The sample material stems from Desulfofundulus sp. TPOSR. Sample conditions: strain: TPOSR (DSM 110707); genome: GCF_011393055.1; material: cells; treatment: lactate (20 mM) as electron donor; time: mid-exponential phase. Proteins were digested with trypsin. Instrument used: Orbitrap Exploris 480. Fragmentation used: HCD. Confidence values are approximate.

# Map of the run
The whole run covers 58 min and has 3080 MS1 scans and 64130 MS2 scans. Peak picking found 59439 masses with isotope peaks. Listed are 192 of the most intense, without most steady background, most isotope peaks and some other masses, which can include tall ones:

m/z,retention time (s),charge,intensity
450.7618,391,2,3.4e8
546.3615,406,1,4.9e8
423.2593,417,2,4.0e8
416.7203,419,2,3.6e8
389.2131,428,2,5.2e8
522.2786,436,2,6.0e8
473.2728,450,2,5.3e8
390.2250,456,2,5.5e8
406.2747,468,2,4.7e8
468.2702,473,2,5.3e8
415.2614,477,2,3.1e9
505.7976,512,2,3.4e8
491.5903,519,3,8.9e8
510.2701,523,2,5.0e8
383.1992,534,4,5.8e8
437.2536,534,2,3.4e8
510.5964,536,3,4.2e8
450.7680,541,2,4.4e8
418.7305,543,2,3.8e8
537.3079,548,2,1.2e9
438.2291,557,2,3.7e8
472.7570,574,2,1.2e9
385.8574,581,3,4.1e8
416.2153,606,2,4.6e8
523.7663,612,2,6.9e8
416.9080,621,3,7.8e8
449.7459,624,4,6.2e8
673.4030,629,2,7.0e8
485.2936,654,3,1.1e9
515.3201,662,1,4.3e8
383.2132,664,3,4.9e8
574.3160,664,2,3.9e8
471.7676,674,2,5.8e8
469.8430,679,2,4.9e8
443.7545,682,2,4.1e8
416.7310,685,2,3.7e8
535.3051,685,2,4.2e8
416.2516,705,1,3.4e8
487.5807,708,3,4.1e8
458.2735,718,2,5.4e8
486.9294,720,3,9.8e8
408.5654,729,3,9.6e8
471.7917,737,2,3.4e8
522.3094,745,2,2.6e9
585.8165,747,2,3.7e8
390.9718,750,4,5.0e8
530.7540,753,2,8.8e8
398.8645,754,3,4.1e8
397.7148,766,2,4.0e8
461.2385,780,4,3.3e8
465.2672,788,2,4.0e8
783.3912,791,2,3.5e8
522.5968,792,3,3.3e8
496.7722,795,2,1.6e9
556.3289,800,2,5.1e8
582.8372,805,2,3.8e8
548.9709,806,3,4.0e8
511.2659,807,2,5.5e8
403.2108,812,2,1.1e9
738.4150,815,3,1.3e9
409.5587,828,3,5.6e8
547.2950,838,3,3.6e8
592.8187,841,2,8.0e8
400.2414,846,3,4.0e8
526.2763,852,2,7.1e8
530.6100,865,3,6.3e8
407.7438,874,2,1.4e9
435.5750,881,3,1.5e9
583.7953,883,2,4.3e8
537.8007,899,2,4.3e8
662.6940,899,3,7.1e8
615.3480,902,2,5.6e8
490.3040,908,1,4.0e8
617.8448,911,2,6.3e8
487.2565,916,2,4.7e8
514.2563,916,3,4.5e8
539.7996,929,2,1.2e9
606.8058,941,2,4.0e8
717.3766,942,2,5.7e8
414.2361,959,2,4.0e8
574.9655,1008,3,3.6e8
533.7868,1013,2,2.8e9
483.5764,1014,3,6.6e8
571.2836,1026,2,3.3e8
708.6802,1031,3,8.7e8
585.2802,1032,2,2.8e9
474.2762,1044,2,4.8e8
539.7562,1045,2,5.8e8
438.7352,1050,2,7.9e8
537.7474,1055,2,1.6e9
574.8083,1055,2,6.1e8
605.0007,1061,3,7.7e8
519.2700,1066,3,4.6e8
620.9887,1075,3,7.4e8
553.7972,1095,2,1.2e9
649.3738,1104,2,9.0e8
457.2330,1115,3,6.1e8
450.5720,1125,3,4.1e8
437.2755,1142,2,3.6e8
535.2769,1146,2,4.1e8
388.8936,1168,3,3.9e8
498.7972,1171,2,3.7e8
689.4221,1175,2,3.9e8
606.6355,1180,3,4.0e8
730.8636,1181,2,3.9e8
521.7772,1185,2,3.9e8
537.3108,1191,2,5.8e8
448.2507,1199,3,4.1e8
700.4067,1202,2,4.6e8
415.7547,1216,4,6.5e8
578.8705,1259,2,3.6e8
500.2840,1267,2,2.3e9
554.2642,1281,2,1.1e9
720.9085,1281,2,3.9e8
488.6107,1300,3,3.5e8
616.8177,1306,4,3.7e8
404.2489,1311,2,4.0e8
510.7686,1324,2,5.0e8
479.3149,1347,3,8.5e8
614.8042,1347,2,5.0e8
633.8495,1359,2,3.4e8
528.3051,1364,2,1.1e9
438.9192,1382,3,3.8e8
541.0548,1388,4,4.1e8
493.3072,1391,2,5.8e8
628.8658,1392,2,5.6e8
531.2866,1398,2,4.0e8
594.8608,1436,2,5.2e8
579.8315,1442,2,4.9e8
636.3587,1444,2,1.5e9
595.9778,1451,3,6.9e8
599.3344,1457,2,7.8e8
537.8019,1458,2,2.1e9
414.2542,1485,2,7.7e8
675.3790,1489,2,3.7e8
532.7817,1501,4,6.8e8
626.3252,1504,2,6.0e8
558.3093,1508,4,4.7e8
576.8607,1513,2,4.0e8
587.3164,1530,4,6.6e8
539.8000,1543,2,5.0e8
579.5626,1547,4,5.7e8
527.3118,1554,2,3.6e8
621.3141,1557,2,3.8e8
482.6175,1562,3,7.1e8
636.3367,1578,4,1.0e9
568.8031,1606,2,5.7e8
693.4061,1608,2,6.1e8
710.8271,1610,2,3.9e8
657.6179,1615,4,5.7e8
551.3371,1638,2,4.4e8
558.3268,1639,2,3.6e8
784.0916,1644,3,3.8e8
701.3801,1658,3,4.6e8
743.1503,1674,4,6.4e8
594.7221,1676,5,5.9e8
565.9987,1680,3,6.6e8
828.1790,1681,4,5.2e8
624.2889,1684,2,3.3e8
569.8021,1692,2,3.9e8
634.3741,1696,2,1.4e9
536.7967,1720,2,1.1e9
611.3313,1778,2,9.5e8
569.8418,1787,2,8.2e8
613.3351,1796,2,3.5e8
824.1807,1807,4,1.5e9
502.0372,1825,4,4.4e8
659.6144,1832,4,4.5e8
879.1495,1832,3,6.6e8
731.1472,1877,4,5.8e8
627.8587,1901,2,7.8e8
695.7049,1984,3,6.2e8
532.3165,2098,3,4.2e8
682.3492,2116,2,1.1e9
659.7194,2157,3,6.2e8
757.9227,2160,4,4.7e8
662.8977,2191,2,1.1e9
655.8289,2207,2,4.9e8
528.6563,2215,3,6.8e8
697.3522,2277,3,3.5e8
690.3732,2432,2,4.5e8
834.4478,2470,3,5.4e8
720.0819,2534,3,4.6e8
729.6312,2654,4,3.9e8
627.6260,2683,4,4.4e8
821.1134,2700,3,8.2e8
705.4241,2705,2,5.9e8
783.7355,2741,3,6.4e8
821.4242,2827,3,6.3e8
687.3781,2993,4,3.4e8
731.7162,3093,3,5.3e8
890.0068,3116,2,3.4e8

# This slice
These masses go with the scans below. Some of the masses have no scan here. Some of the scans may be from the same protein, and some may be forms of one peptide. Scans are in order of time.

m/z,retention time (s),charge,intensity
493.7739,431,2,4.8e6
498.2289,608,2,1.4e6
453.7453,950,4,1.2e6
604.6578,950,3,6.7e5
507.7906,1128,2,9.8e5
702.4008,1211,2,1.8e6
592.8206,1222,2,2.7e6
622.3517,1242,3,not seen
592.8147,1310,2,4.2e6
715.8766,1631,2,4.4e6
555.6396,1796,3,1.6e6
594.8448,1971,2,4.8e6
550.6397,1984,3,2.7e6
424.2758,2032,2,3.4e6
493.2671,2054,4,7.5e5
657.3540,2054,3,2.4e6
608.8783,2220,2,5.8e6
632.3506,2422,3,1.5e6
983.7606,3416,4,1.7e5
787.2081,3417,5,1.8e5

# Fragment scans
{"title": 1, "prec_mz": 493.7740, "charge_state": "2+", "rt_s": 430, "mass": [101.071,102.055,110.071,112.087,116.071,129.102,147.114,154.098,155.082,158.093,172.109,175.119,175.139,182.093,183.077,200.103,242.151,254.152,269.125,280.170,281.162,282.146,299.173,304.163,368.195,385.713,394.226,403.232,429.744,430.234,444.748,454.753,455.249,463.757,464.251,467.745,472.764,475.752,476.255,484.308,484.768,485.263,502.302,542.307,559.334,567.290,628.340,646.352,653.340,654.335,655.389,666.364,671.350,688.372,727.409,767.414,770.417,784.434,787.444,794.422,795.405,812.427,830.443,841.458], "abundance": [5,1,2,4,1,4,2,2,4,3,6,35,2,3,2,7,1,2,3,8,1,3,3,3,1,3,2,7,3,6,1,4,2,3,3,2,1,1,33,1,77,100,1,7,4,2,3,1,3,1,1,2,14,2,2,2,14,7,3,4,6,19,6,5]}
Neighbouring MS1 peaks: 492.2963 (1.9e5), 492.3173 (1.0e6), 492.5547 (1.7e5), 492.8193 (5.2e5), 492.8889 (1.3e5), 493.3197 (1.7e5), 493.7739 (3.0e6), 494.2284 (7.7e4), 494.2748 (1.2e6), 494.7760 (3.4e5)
Identified fragments:
mz,ion
175.12,y1
304.16,y2
403.23,y3
559.33,y4
280.17,y4++
688.37,y5
787.44,y6
394.23,y6++
429.74,y7++
200.10,b2
299.17,b3
812.43,b7
158.09,y1-NH3
542.31,y4-NH3
671.35,y5-NH3
770.42,y6-NH3
385.71,y6-NH3++
841.46,y7-NH3
182.09,b2-H2O
183.08,b2-NH3
281.16,b3-H2O
282.15,b3-NH3
567.29,b5-NH3
666.36,b6-NH3
794.42,b7-H2O
795.41,b7-NH3
101.07,a1
172.11,a2
784.43,a7
484.77,p-H2O++
485.26,p-NH3++
102.06,imm E
112.09,imm R-NH3
Likeliest peptide: QAVERVER [almost certain]

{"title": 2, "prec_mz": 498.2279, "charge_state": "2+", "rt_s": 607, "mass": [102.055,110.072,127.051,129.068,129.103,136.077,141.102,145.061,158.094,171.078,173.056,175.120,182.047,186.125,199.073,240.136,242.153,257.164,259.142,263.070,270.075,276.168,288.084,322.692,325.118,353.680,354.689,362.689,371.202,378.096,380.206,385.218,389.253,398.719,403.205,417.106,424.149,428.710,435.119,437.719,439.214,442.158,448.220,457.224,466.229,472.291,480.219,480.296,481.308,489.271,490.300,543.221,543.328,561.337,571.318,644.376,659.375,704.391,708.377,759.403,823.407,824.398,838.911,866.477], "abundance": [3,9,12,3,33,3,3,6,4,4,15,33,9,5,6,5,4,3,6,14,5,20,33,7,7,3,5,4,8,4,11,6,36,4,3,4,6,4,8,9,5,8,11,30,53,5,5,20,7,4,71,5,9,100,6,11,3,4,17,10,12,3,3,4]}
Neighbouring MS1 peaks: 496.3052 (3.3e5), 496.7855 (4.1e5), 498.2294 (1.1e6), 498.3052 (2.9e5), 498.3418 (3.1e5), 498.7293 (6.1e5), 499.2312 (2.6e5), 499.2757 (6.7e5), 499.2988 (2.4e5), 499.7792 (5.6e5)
Identified fragments:
mz,ion
175.12,y1
276.17,y2
389.25,y3
490.30,y4
561.34,y5
708.38,y6
354.69,y6++
823.41,y7
173.06,b2
288.08,b3
435.12,b4
158.09,y1-NH3
259.14,y2-NH3
472.29,y4-H2O
543.33,y5-H2O
644.38,y6-CH4SO
322.69,y6-CH4SO++
759.40,y7-CH4SO
270.08,b3-H2O
417.11,b4-H2O
442.16,b5-CH4SO
145.06,a2
466.23,p-CH4SO++
263.07,int. DM(+15.99)
378.10,int. DDM(+15.99)
Likeliest peptide: GDDM(+15.99)ATLTR [almost certain]

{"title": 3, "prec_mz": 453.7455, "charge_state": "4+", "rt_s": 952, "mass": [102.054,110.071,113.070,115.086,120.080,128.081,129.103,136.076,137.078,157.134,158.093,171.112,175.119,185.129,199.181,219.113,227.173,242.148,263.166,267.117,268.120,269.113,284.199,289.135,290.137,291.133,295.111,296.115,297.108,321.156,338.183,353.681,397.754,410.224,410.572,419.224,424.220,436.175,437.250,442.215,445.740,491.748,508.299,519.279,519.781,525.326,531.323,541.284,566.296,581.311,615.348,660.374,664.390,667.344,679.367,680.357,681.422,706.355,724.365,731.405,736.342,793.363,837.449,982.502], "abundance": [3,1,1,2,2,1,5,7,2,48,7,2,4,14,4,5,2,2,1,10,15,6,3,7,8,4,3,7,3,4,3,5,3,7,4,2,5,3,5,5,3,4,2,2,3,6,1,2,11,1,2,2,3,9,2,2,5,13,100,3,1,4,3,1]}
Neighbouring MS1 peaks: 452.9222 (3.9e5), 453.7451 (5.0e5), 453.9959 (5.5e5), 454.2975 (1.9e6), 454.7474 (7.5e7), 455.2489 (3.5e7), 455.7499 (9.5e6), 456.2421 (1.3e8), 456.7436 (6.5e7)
Identified fragments:
mz,ion
531.32,y4
660.37,y5
731.41,y6
442.22,b9++
982.50,b10
491.75,b10++
541.28,b11++
129.10,y1-H2O
102.05,imm E
110.07,imm H
120.08,imm F
Likeliest peptide: AGEHGRGFAVVAEEVRK [highly likely]

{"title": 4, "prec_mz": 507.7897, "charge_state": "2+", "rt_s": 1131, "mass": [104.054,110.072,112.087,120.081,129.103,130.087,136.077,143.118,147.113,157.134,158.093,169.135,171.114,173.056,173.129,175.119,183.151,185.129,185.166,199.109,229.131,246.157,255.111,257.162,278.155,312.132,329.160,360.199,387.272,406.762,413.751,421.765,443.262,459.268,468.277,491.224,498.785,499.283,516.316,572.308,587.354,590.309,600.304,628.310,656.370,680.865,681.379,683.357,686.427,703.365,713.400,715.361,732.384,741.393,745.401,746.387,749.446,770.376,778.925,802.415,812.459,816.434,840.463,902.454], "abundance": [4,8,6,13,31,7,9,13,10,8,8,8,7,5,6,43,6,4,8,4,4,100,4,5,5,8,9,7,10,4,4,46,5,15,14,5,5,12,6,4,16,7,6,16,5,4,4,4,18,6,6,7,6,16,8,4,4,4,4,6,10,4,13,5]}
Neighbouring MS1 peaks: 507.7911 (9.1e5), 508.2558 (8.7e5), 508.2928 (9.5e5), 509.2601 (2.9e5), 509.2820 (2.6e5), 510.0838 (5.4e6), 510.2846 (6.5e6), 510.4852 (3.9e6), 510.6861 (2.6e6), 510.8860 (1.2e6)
Identified fragments:
mz,ion
175.12,y1
387.27,y3
516.32,y4
587.35,y5
686.43,y6
421.77,y7++
173.06,b2
329.16,b3
628.31,b6
741.39,b7
840.46,b8
158.09,y1-NH3
257.16,y2-NH3
312.13,b3-NH3
713.40,a7
498.79,p-H2O++
499.28,p-NH3++
112.09,imm R-NH3
Likeliest peptide: GDRVAELVR [almost certain]

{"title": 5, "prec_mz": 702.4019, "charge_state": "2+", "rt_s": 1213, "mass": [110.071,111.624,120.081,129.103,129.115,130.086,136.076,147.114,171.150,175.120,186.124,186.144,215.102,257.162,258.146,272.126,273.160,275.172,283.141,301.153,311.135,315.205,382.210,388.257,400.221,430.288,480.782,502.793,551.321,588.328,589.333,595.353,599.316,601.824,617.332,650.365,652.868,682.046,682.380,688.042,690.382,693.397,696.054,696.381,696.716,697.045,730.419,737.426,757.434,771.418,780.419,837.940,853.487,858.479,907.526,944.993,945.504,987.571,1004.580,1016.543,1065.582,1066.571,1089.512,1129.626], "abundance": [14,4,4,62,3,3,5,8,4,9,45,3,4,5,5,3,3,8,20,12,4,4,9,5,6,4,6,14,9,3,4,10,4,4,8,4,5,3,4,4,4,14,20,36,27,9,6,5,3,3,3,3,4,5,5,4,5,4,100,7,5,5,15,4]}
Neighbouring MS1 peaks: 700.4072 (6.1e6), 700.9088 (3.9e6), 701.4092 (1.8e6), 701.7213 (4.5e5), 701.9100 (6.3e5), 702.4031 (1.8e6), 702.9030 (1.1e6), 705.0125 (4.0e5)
Identified fragments:
mz,ion
147.11,y1
275.17,y2
388.26,y3
551.32,y4
737.43,y6
907.53,y8
1004.58,y9
502.79,y9++
595.35,y11++
652.87,y12++
215.10,b2
272.13,b3
400.22,b4
853.49,b9
1016.54,b10
1129.63,b11
129.10,y1-H2O
130.09,y1-NH3
257.16,y2-H2O
258.15,y2-NH3
382.21,b4-H2O
693.40,p-H2O++
301.15,int. DGK
617.33,int. PGLSVY
136.08,imm Y
Likeliest peptide: VDGKPGLSVYIQK [almost certain]

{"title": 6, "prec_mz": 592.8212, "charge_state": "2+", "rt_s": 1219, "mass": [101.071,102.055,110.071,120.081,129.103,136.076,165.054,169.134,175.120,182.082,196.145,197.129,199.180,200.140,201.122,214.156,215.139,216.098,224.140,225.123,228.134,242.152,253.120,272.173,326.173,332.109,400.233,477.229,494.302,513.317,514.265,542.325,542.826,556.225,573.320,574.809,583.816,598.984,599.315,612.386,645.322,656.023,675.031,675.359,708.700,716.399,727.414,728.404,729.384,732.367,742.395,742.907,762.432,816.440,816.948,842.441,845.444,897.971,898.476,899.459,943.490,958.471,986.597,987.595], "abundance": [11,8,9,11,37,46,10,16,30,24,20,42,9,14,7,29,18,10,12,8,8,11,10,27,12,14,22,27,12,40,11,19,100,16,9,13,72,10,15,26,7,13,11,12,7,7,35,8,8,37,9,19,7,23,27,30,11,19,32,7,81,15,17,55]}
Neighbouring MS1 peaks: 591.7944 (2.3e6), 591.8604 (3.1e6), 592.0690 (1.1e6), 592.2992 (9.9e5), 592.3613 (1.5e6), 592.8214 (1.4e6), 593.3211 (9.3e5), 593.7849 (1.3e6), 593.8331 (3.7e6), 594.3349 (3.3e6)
Identified fragments:
mz,ion
175.12,y1
272.17,y2
400.23,y3
513.32,y4
612.39,y5
727.41,y6
842.44,y7
943.49,y8
242.15,b2
224.14,b2-H2O
225.12,b2-NH3
326.17,b3-NH3
556.23,b5-NH3
101.07,a1
214.16,a2
583.82,p-H2O++
332.11,int. TDD
Likeliest peptide: QLTDDVIQPR [almost certain]

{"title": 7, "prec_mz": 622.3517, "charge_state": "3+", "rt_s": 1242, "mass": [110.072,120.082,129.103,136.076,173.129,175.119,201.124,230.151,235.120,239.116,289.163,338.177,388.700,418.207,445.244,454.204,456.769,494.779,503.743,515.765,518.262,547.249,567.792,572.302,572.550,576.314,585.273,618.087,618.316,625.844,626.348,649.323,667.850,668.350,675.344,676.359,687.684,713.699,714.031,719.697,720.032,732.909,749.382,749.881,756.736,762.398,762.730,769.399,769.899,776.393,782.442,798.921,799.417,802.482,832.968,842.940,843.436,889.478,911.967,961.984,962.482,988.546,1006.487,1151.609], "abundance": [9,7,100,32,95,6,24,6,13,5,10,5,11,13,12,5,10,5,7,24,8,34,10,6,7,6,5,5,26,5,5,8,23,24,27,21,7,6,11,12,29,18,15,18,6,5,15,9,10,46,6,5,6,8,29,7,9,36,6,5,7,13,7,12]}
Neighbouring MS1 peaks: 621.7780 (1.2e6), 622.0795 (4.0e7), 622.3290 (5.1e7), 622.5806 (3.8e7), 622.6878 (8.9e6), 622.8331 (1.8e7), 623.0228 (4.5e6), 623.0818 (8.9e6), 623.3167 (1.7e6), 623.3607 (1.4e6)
Identified fragments:
mz,ion
175.12,y1
802.48,y7
732.91,y12++
782.44,y13++
832.97,y14++
201.12,b2
667.85,y11-NH3++
173.13,a2
136.08,imm Y
668.35,y11-NH3++ 13C
Likeliest peptide: TVTVLYEEKGETLKVR [highly likely]

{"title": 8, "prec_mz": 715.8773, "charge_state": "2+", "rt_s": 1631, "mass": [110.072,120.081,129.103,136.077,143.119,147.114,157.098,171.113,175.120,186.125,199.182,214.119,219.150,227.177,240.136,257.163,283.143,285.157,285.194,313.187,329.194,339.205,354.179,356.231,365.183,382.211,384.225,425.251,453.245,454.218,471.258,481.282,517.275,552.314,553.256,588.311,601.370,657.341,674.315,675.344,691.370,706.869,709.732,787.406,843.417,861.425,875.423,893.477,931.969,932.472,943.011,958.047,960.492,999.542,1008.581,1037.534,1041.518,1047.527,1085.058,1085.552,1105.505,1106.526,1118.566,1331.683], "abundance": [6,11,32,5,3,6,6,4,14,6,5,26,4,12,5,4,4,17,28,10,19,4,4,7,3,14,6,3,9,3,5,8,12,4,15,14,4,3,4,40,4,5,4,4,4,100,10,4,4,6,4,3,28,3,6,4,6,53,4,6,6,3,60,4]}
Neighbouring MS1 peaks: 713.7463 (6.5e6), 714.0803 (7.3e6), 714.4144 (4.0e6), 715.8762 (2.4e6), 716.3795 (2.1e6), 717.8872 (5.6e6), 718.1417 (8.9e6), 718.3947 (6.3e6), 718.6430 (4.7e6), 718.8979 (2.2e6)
Identified fragments:
mz,ion
175.12,y1
517.28,y5
588.31,y6
675.34,y7
861.43,y8
960.49,y9
1047.53,y10
1118.57,y11
1331.68,y14
157.10,b2
214.12,b3
313.19,b4
384.23,b5
471.26,b6
657.34,y7-H2O
843.42,y8-H2O
453.25,b6-H2O
552.31,b7-H2O
129.10,a2
186.13,a3
285.19,a4
356.23,a5
706.87,p-H2O++
143.12,int. VA-CO
171.11,int. VA
285.16,int. GGVA
Likeliest peptide: VGGVASVWSAGGVER [almost certain]

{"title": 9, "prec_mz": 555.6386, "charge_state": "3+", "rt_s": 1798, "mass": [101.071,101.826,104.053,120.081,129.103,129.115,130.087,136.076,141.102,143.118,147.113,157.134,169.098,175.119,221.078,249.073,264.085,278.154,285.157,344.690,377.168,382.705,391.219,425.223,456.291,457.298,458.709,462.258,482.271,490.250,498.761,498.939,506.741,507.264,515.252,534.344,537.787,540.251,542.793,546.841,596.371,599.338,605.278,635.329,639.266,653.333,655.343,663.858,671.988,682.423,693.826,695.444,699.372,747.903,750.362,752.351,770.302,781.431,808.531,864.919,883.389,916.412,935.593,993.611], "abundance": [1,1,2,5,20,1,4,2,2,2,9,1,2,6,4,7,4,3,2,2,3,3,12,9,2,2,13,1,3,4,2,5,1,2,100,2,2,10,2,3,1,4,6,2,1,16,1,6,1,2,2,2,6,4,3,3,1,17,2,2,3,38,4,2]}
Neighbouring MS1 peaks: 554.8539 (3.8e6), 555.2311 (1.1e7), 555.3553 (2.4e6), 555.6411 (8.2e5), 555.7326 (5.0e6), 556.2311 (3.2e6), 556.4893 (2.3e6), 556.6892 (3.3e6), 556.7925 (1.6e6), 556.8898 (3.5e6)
Identified fragments:
mz,ion
175.12,y1
344.69,y5++
542.79,y9++
599.34,y10++
663.86,y11++
699.37,y12++
747.90,y13++
498.94,y13+++
498.76,y8-NH3++
655.34,y11-NH3++
143.12,a2
129.12,imm R
Likeliest peptide: GLPAELAPLDDRLER [highly likely]

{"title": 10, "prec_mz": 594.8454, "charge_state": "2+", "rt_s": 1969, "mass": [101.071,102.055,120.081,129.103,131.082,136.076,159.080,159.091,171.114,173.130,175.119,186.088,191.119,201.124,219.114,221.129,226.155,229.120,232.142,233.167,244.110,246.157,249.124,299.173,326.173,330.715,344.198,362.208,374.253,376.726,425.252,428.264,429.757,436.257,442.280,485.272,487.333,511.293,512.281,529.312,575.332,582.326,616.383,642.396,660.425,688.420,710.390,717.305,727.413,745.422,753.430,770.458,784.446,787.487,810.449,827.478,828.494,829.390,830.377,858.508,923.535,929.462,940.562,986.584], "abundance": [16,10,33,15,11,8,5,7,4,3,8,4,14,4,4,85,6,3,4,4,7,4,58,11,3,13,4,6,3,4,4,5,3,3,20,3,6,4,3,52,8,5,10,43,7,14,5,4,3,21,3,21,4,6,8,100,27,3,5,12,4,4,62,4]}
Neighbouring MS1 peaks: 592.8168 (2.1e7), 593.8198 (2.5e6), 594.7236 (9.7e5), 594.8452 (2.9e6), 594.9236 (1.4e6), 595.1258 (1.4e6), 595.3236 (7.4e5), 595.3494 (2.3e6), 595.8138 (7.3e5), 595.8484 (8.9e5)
Identified fragments:
mz,ion
175.12,y1
232.14,y2
442.28,y4
529.31,y5
642.40,y6
770.46,y7
827.48,y8
940.56,y9
249.12,b2
362.21,b3
425.25,y4-NH3
512.28,y5-NH3
753.43,y7-NH3
376.73,y7-H2O++
810.45,y8-NH3
923.54,y9-NH3
344.20,b3-H2O
221.13,a2
171.11,int. LG
173.13,int. IS-CO
186.09,int. GQ
201.12,int. IS
299.17,int. LGQ
101.07,imm Q
120.08,imm F
Likeliest peptide: TFLGQISPLGR [almost certain]

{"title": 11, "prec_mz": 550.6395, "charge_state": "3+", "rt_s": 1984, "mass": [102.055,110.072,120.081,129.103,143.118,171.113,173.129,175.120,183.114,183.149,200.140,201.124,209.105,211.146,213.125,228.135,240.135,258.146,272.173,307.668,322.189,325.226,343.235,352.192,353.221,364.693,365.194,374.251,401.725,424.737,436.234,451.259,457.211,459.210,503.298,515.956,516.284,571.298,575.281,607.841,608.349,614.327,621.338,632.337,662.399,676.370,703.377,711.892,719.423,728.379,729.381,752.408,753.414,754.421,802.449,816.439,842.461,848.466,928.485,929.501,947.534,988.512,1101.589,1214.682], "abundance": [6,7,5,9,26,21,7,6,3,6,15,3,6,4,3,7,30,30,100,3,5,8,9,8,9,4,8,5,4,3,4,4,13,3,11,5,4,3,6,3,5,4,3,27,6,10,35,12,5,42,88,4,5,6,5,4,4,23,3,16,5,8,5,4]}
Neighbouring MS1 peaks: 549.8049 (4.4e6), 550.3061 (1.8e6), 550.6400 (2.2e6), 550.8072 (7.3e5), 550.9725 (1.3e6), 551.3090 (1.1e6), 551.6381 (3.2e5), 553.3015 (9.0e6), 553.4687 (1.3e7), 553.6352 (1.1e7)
Identified fragments:
mz,ion
374.25,y3
503.30,y4
632.34,y5
703.38,y6
352.19,y6++
802.45,y7
401.73,y7++
988.51,y9
1101.59,y10
1214.68,y11
607.84,y11++
676.37,y12++
711.89,y13++
228.14,b2
436.23,b4
662.40,b6
719.42,b7
848.47,b8
424.74,b8++
947.53,b9
752.41,b14++
129.10,y1-H2O
614.33,y5-H2O
307.67,y5-H2O++
200.14,a2
322.19,int. LAH
102.06,imm E
110.07,imm H
Likeliest peptide: NLAHLIGEVAEEARK [almost certain]

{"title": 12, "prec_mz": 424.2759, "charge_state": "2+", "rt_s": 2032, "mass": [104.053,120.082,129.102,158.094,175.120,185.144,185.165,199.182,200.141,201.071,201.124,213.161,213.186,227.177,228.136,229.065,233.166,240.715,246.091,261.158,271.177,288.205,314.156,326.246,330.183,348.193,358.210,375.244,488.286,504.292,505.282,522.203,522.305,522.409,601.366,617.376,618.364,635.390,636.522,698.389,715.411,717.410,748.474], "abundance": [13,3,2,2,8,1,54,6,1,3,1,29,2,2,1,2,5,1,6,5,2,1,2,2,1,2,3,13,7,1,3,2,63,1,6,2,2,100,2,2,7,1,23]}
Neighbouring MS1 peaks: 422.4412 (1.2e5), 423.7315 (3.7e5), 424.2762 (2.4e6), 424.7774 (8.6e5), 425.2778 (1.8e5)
Identified fragments:
mz,ion
175.12,y1
288.21,y2
522.31,y4
635.39,y5
748.47,y6
213.16,b2
326.25,b3
158.09,y1-NH3
271.18,y2-NH3
358.21,y3-NH3
504.29,y4-H2O
505.28,y4-NH3
617.38,y5-H2O
618.36,y5-NH3
185.17,a2
199.18,int. LI-CO
201.12,int. SL
227.18,int. LI
330.18,int. IFS-H2O
348.19,int. IFS
120.08,imm F
Likeliest peptide: VLIFSLR [almost certain]

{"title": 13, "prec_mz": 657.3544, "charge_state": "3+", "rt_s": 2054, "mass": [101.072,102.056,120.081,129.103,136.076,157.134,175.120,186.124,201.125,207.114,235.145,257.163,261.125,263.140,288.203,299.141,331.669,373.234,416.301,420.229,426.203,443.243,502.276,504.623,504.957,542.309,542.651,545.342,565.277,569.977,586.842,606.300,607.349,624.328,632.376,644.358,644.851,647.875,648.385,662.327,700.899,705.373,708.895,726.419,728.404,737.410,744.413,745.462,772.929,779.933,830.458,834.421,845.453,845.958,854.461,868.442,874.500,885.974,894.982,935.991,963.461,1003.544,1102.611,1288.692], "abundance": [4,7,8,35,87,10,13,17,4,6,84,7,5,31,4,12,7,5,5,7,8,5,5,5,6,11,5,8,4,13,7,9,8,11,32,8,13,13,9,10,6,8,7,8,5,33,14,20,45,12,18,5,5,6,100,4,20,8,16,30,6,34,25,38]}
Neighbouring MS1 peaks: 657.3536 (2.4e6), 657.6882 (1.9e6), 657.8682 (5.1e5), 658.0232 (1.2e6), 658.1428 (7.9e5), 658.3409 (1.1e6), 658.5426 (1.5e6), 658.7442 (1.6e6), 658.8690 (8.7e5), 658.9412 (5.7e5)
Identified fragments:
mz,ion
175.12,y1
288.20,y2
416.30,y3
545.34,y4
632.38,y5
745.46,y6
373.23,y6++
874.50,y7
1003.54,y8
502.28,y8++
1102.61,y9
1288.69,y10
644.85,y10++
708.90,y11++
737.41,y12++
772.93,y13++
854.46,y14++
569.98,y14+++
935.99,y15++
624.33,y15+++
263.14,b2
426.20,b3
868.44,b7
728.40,y12-H2O++
845.45,y14-H2O++
235.15,a2
186.12,int. GK
201.13,int. LS
257.16,int. AGK
420.23,int. YAGK
443.24,int. AGKW
102.06,imm E
136.08,imm Y
845.96,y14-H2O++ 13C
Likeliest peptide: VYYAGKWVEELSEKIR [almost certain]

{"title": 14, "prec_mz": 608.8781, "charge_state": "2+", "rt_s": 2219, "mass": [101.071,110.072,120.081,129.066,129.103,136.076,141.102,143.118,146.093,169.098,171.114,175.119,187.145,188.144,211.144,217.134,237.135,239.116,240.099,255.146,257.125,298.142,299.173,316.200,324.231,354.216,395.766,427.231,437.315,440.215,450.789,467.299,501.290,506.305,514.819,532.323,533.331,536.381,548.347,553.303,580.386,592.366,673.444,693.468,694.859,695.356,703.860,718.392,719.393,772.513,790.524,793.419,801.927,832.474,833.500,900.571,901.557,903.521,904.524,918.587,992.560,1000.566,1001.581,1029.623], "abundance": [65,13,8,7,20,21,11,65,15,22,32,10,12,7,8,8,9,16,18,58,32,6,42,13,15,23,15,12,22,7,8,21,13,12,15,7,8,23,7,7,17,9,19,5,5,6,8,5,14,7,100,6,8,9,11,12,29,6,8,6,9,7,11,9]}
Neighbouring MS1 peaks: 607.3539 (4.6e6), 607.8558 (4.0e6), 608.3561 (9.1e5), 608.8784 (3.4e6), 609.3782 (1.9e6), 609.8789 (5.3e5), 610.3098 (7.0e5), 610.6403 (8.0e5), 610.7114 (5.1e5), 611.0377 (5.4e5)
Identified fragments:
mz,ion
255.15,y2
354.22,y3
467.30,y4
580.39,y5
693.47,y6
790.52,y7
395.77,y7++
918.59,y8
171.11,b2
299.17,b3
427.23,b4
237.14,y2-H2O
901.56,y8-NH3
1029.62,y9-NH3
143.12,a2
211.14,int. PL
257.13,int. QQ
324.23,int. PLL
437.32,int. PLLL
536.38,int. PLLLV
673.44,int. PLLLVH
101.07,imm Q
110.07,imm H
Likeliest peptide: GLQQPLLLVHV [almost certain]

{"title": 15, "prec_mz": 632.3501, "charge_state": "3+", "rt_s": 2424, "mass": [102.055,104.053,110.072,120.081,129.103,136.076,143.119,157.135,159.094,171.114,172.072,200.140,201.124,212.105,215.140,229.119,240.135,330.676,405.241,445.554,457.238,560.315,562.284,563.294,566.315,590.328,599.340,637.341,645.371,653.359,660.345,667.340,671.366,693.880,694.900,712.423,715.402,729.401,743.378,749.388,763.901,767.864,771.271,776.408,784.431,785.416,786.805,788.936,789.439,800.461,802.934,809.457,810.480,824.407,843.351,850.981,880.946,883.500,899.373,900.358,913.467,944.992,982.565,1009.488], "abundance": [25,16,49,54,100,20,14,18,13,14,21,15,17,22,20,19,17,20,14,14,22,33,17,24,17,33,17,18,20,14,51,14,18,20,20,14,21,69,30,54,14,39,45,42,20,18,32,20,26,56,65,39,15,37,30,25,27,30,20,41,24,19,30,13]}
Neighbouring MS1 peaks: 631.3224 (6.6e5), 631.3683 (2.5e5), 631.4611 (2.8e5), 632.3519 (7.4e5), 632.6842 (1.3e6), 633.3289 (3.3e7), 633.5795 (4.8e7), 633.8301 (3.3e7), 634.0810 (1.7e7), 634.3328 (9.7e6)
Identified fragments:
mz,ion
590.33,y6
776.41,y7
913.47,y8
457.24,y8++
784.43,b7
883.50,b8
982.57,b9
560.32,b10++
653.36,b11++
102.06,imm E
110.07,imm H
159.09,imm W
Likeliest peptide: RLESLANVVHWLSSGAR [highly likely]

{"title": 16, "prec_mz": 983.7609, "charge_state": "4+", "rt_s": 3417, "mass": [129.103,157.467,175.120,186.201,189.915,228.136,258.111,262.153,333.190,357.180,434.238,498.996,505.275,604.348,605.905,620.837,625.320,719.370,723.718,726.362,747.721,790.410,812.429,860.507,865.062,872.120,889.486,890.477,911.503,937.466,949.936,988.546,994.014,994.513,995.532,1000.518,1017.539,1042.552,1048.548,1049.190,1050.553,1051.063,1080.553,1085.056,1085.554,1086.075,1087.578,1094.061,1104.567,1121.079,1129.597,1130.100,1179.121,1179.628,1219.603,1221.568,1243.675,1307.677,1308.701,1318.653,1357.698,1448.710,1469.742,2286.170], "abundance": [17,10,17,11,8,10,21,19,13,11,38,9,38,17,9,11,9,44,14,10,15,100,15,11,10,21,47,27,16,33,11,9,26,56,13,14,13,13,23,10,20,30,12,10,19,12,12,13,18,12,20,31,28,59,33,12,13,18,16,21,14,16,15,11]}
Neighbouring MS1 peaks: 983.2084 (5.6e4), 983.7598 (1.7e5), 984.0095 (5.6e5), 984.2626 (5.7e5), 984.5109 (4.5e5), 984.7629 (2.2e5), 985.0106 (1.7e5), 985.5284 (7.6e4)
Identified fragments:
mz,ion
175.12,y1
262.15,y2
333.19,y3
434.24,y4
505.28,y5
604.35,y6
719.37,y7
790.41,y8
889.49,y9
1017.54,y10
1104.57,y11
1219.60,y12
1318.65,y13
357.18,b7++
812.43,b8
911.50,b9
1469.74,b15
937.47,b18++
625.32,b18+++
994.01,b19++
1050.55,b20++
1094.06,b21++
1129.60,b22++
1179.12,b23++
1307.68,b25++
872.12,b25+++
1000.52,y10-NH3
726.36,b15-H2O++
1085.06,b21-H2O++
1085.55,b21-NH3++
1121.08,b22-NH3++
228.14,int. VQ
258.11,int. QE
994.51,b19++ 13C
1051.06,b20++ 13C
1130.10,b22++ 13C
1179.63,b23++ 13C
Likeliest peptide: EADRGLAVVEEAGTAFKEILSAVQEVDSQVADVATASR [almost certain]

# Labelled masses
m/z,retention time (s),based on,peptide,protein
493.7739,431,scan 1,QAVERVER,Methyl-accepting chemotaxis protein (A0A1M6AJZ8)
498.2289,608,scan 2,GDDM(+15.99)ATLTR,"Hydrophobic/amphiphilic exporter-1, HAE1 family (A0A1M6I0K6)"
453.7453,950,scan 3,AGEHGRGFAVVAEEVRK,Methyl-accepting chemotaxis protein (A0A1M6AJZ8)
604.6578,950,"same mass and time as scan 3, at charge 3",AGEHGRGFAVVAEEVRK,Methyl-accepting chemotaxis protein (A0A1M6AJZ8)
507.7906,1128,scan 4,GDRVAELVR,"Hydrophobic/amphiphilic exporter-1, HAE1 family (A0A1M6I0K6)"
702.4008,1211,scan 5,VDGKPGLSVYIQK,"Hydrophobic/amphiphilic exporter-1, HAE1 family (A0A1M6I0K6)"
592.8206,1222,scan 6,QLTDDVIQPR,"Hydrophobic/amphiphilic exporter-1, HAE1 family (A0A1M6I0K6)"
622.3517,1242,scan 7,TVTVLYEEKGETLKVR,CRISPR-associated protein Cas5h (A0A1M6MEW8)
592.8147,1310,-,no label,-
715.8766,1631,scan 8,VGGVASVWSAGGVER,"Hydrophobic/amphiphilic exporter-1, HAE1 family (A0A1M6I0K6)"
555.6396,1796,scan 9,GLPAELAPLDDRLER,gatD
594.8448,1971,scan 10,TFLGQISPLGR,gatD
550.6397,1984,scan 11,NLAHLIGEVAEEARK,Methyl-accepting chemotaxis protein (A0A1M6AJZ8)
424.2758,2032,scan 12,VLIFSLR,CRISPR-associated protein Cas5h (A0A1M6MEW8)
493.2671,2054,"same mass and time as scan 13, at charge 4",VYYAGKWVEELSEKIR,CRISPR-associated protein Cas5h (A0A1M6MEW8)
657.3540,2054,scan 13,VYYAGKWVEELSEKIR,CRISPR-associated protein Cas5h (A0A1M6MEW8)
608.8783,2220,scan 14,GLQQPLLLVHV,"CRISPR-associated protein, Csh2 family (A0A1M6MEL9)"
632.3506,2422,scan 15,RLESLANVVHWLSSGAR,Radical SAM superfamily protein (A0A1M6BBW2)
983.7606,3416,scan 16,EADRGLAVVEEAGTAFKEILSAVQEVDSQVADVATASR,Methyl-accepting chemotaxis protein (A0A1M6AJZ8)
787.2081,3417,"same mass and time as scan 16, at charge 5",EADRGLAVVEEAGTAFKEILSAVQEVDSQVADVATASR,Methyl-accepting chemotaxis protein (A0A1M6AJZ8)

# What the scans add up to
- Scans 1, 3, 11 and 16: 4 peptides of Methyl-accepting chemotaxis protein (SAMN02745219_00167, A0A1M6AJZ8, Desulfofundulus thermosubterraneus). These scans cover residues 20-34, 111-118, 154-170 and 206-243 of its 289 residues.
- Scans 2, 4, 5, 6 and 8: 5 peptides of Hydrophobic/amphiphilic exporter-1, HAE1 family (SAMN02745219_02166, A0A1M6I0K6, Desulfofundulus thermosubterraneus). These scans cover residues 153-162, 166-180, 272-284, 690-698 and 700-708 of its 1054 residues.
- Scans 7, 12 and 13: 3 peptides of CRISPR-associated protein Cas5h (SAMN02745219_03417, A0A1M6MEW8, Desulfofundulus thermosubterraneus). These scans cover residues 7-13, 112-127 and 206-221 of its 244 residues.
- Scans 9 and 10: 2 peptides of Lipid II isoglutaminyl synthase (glutamine-hydrolyzing) subunit GatD (gatD, A0A1M6MGD1, Desulfofundulus thermosubterraneus). These scans cover residues 160-170 and 220-234 of its 246 residues.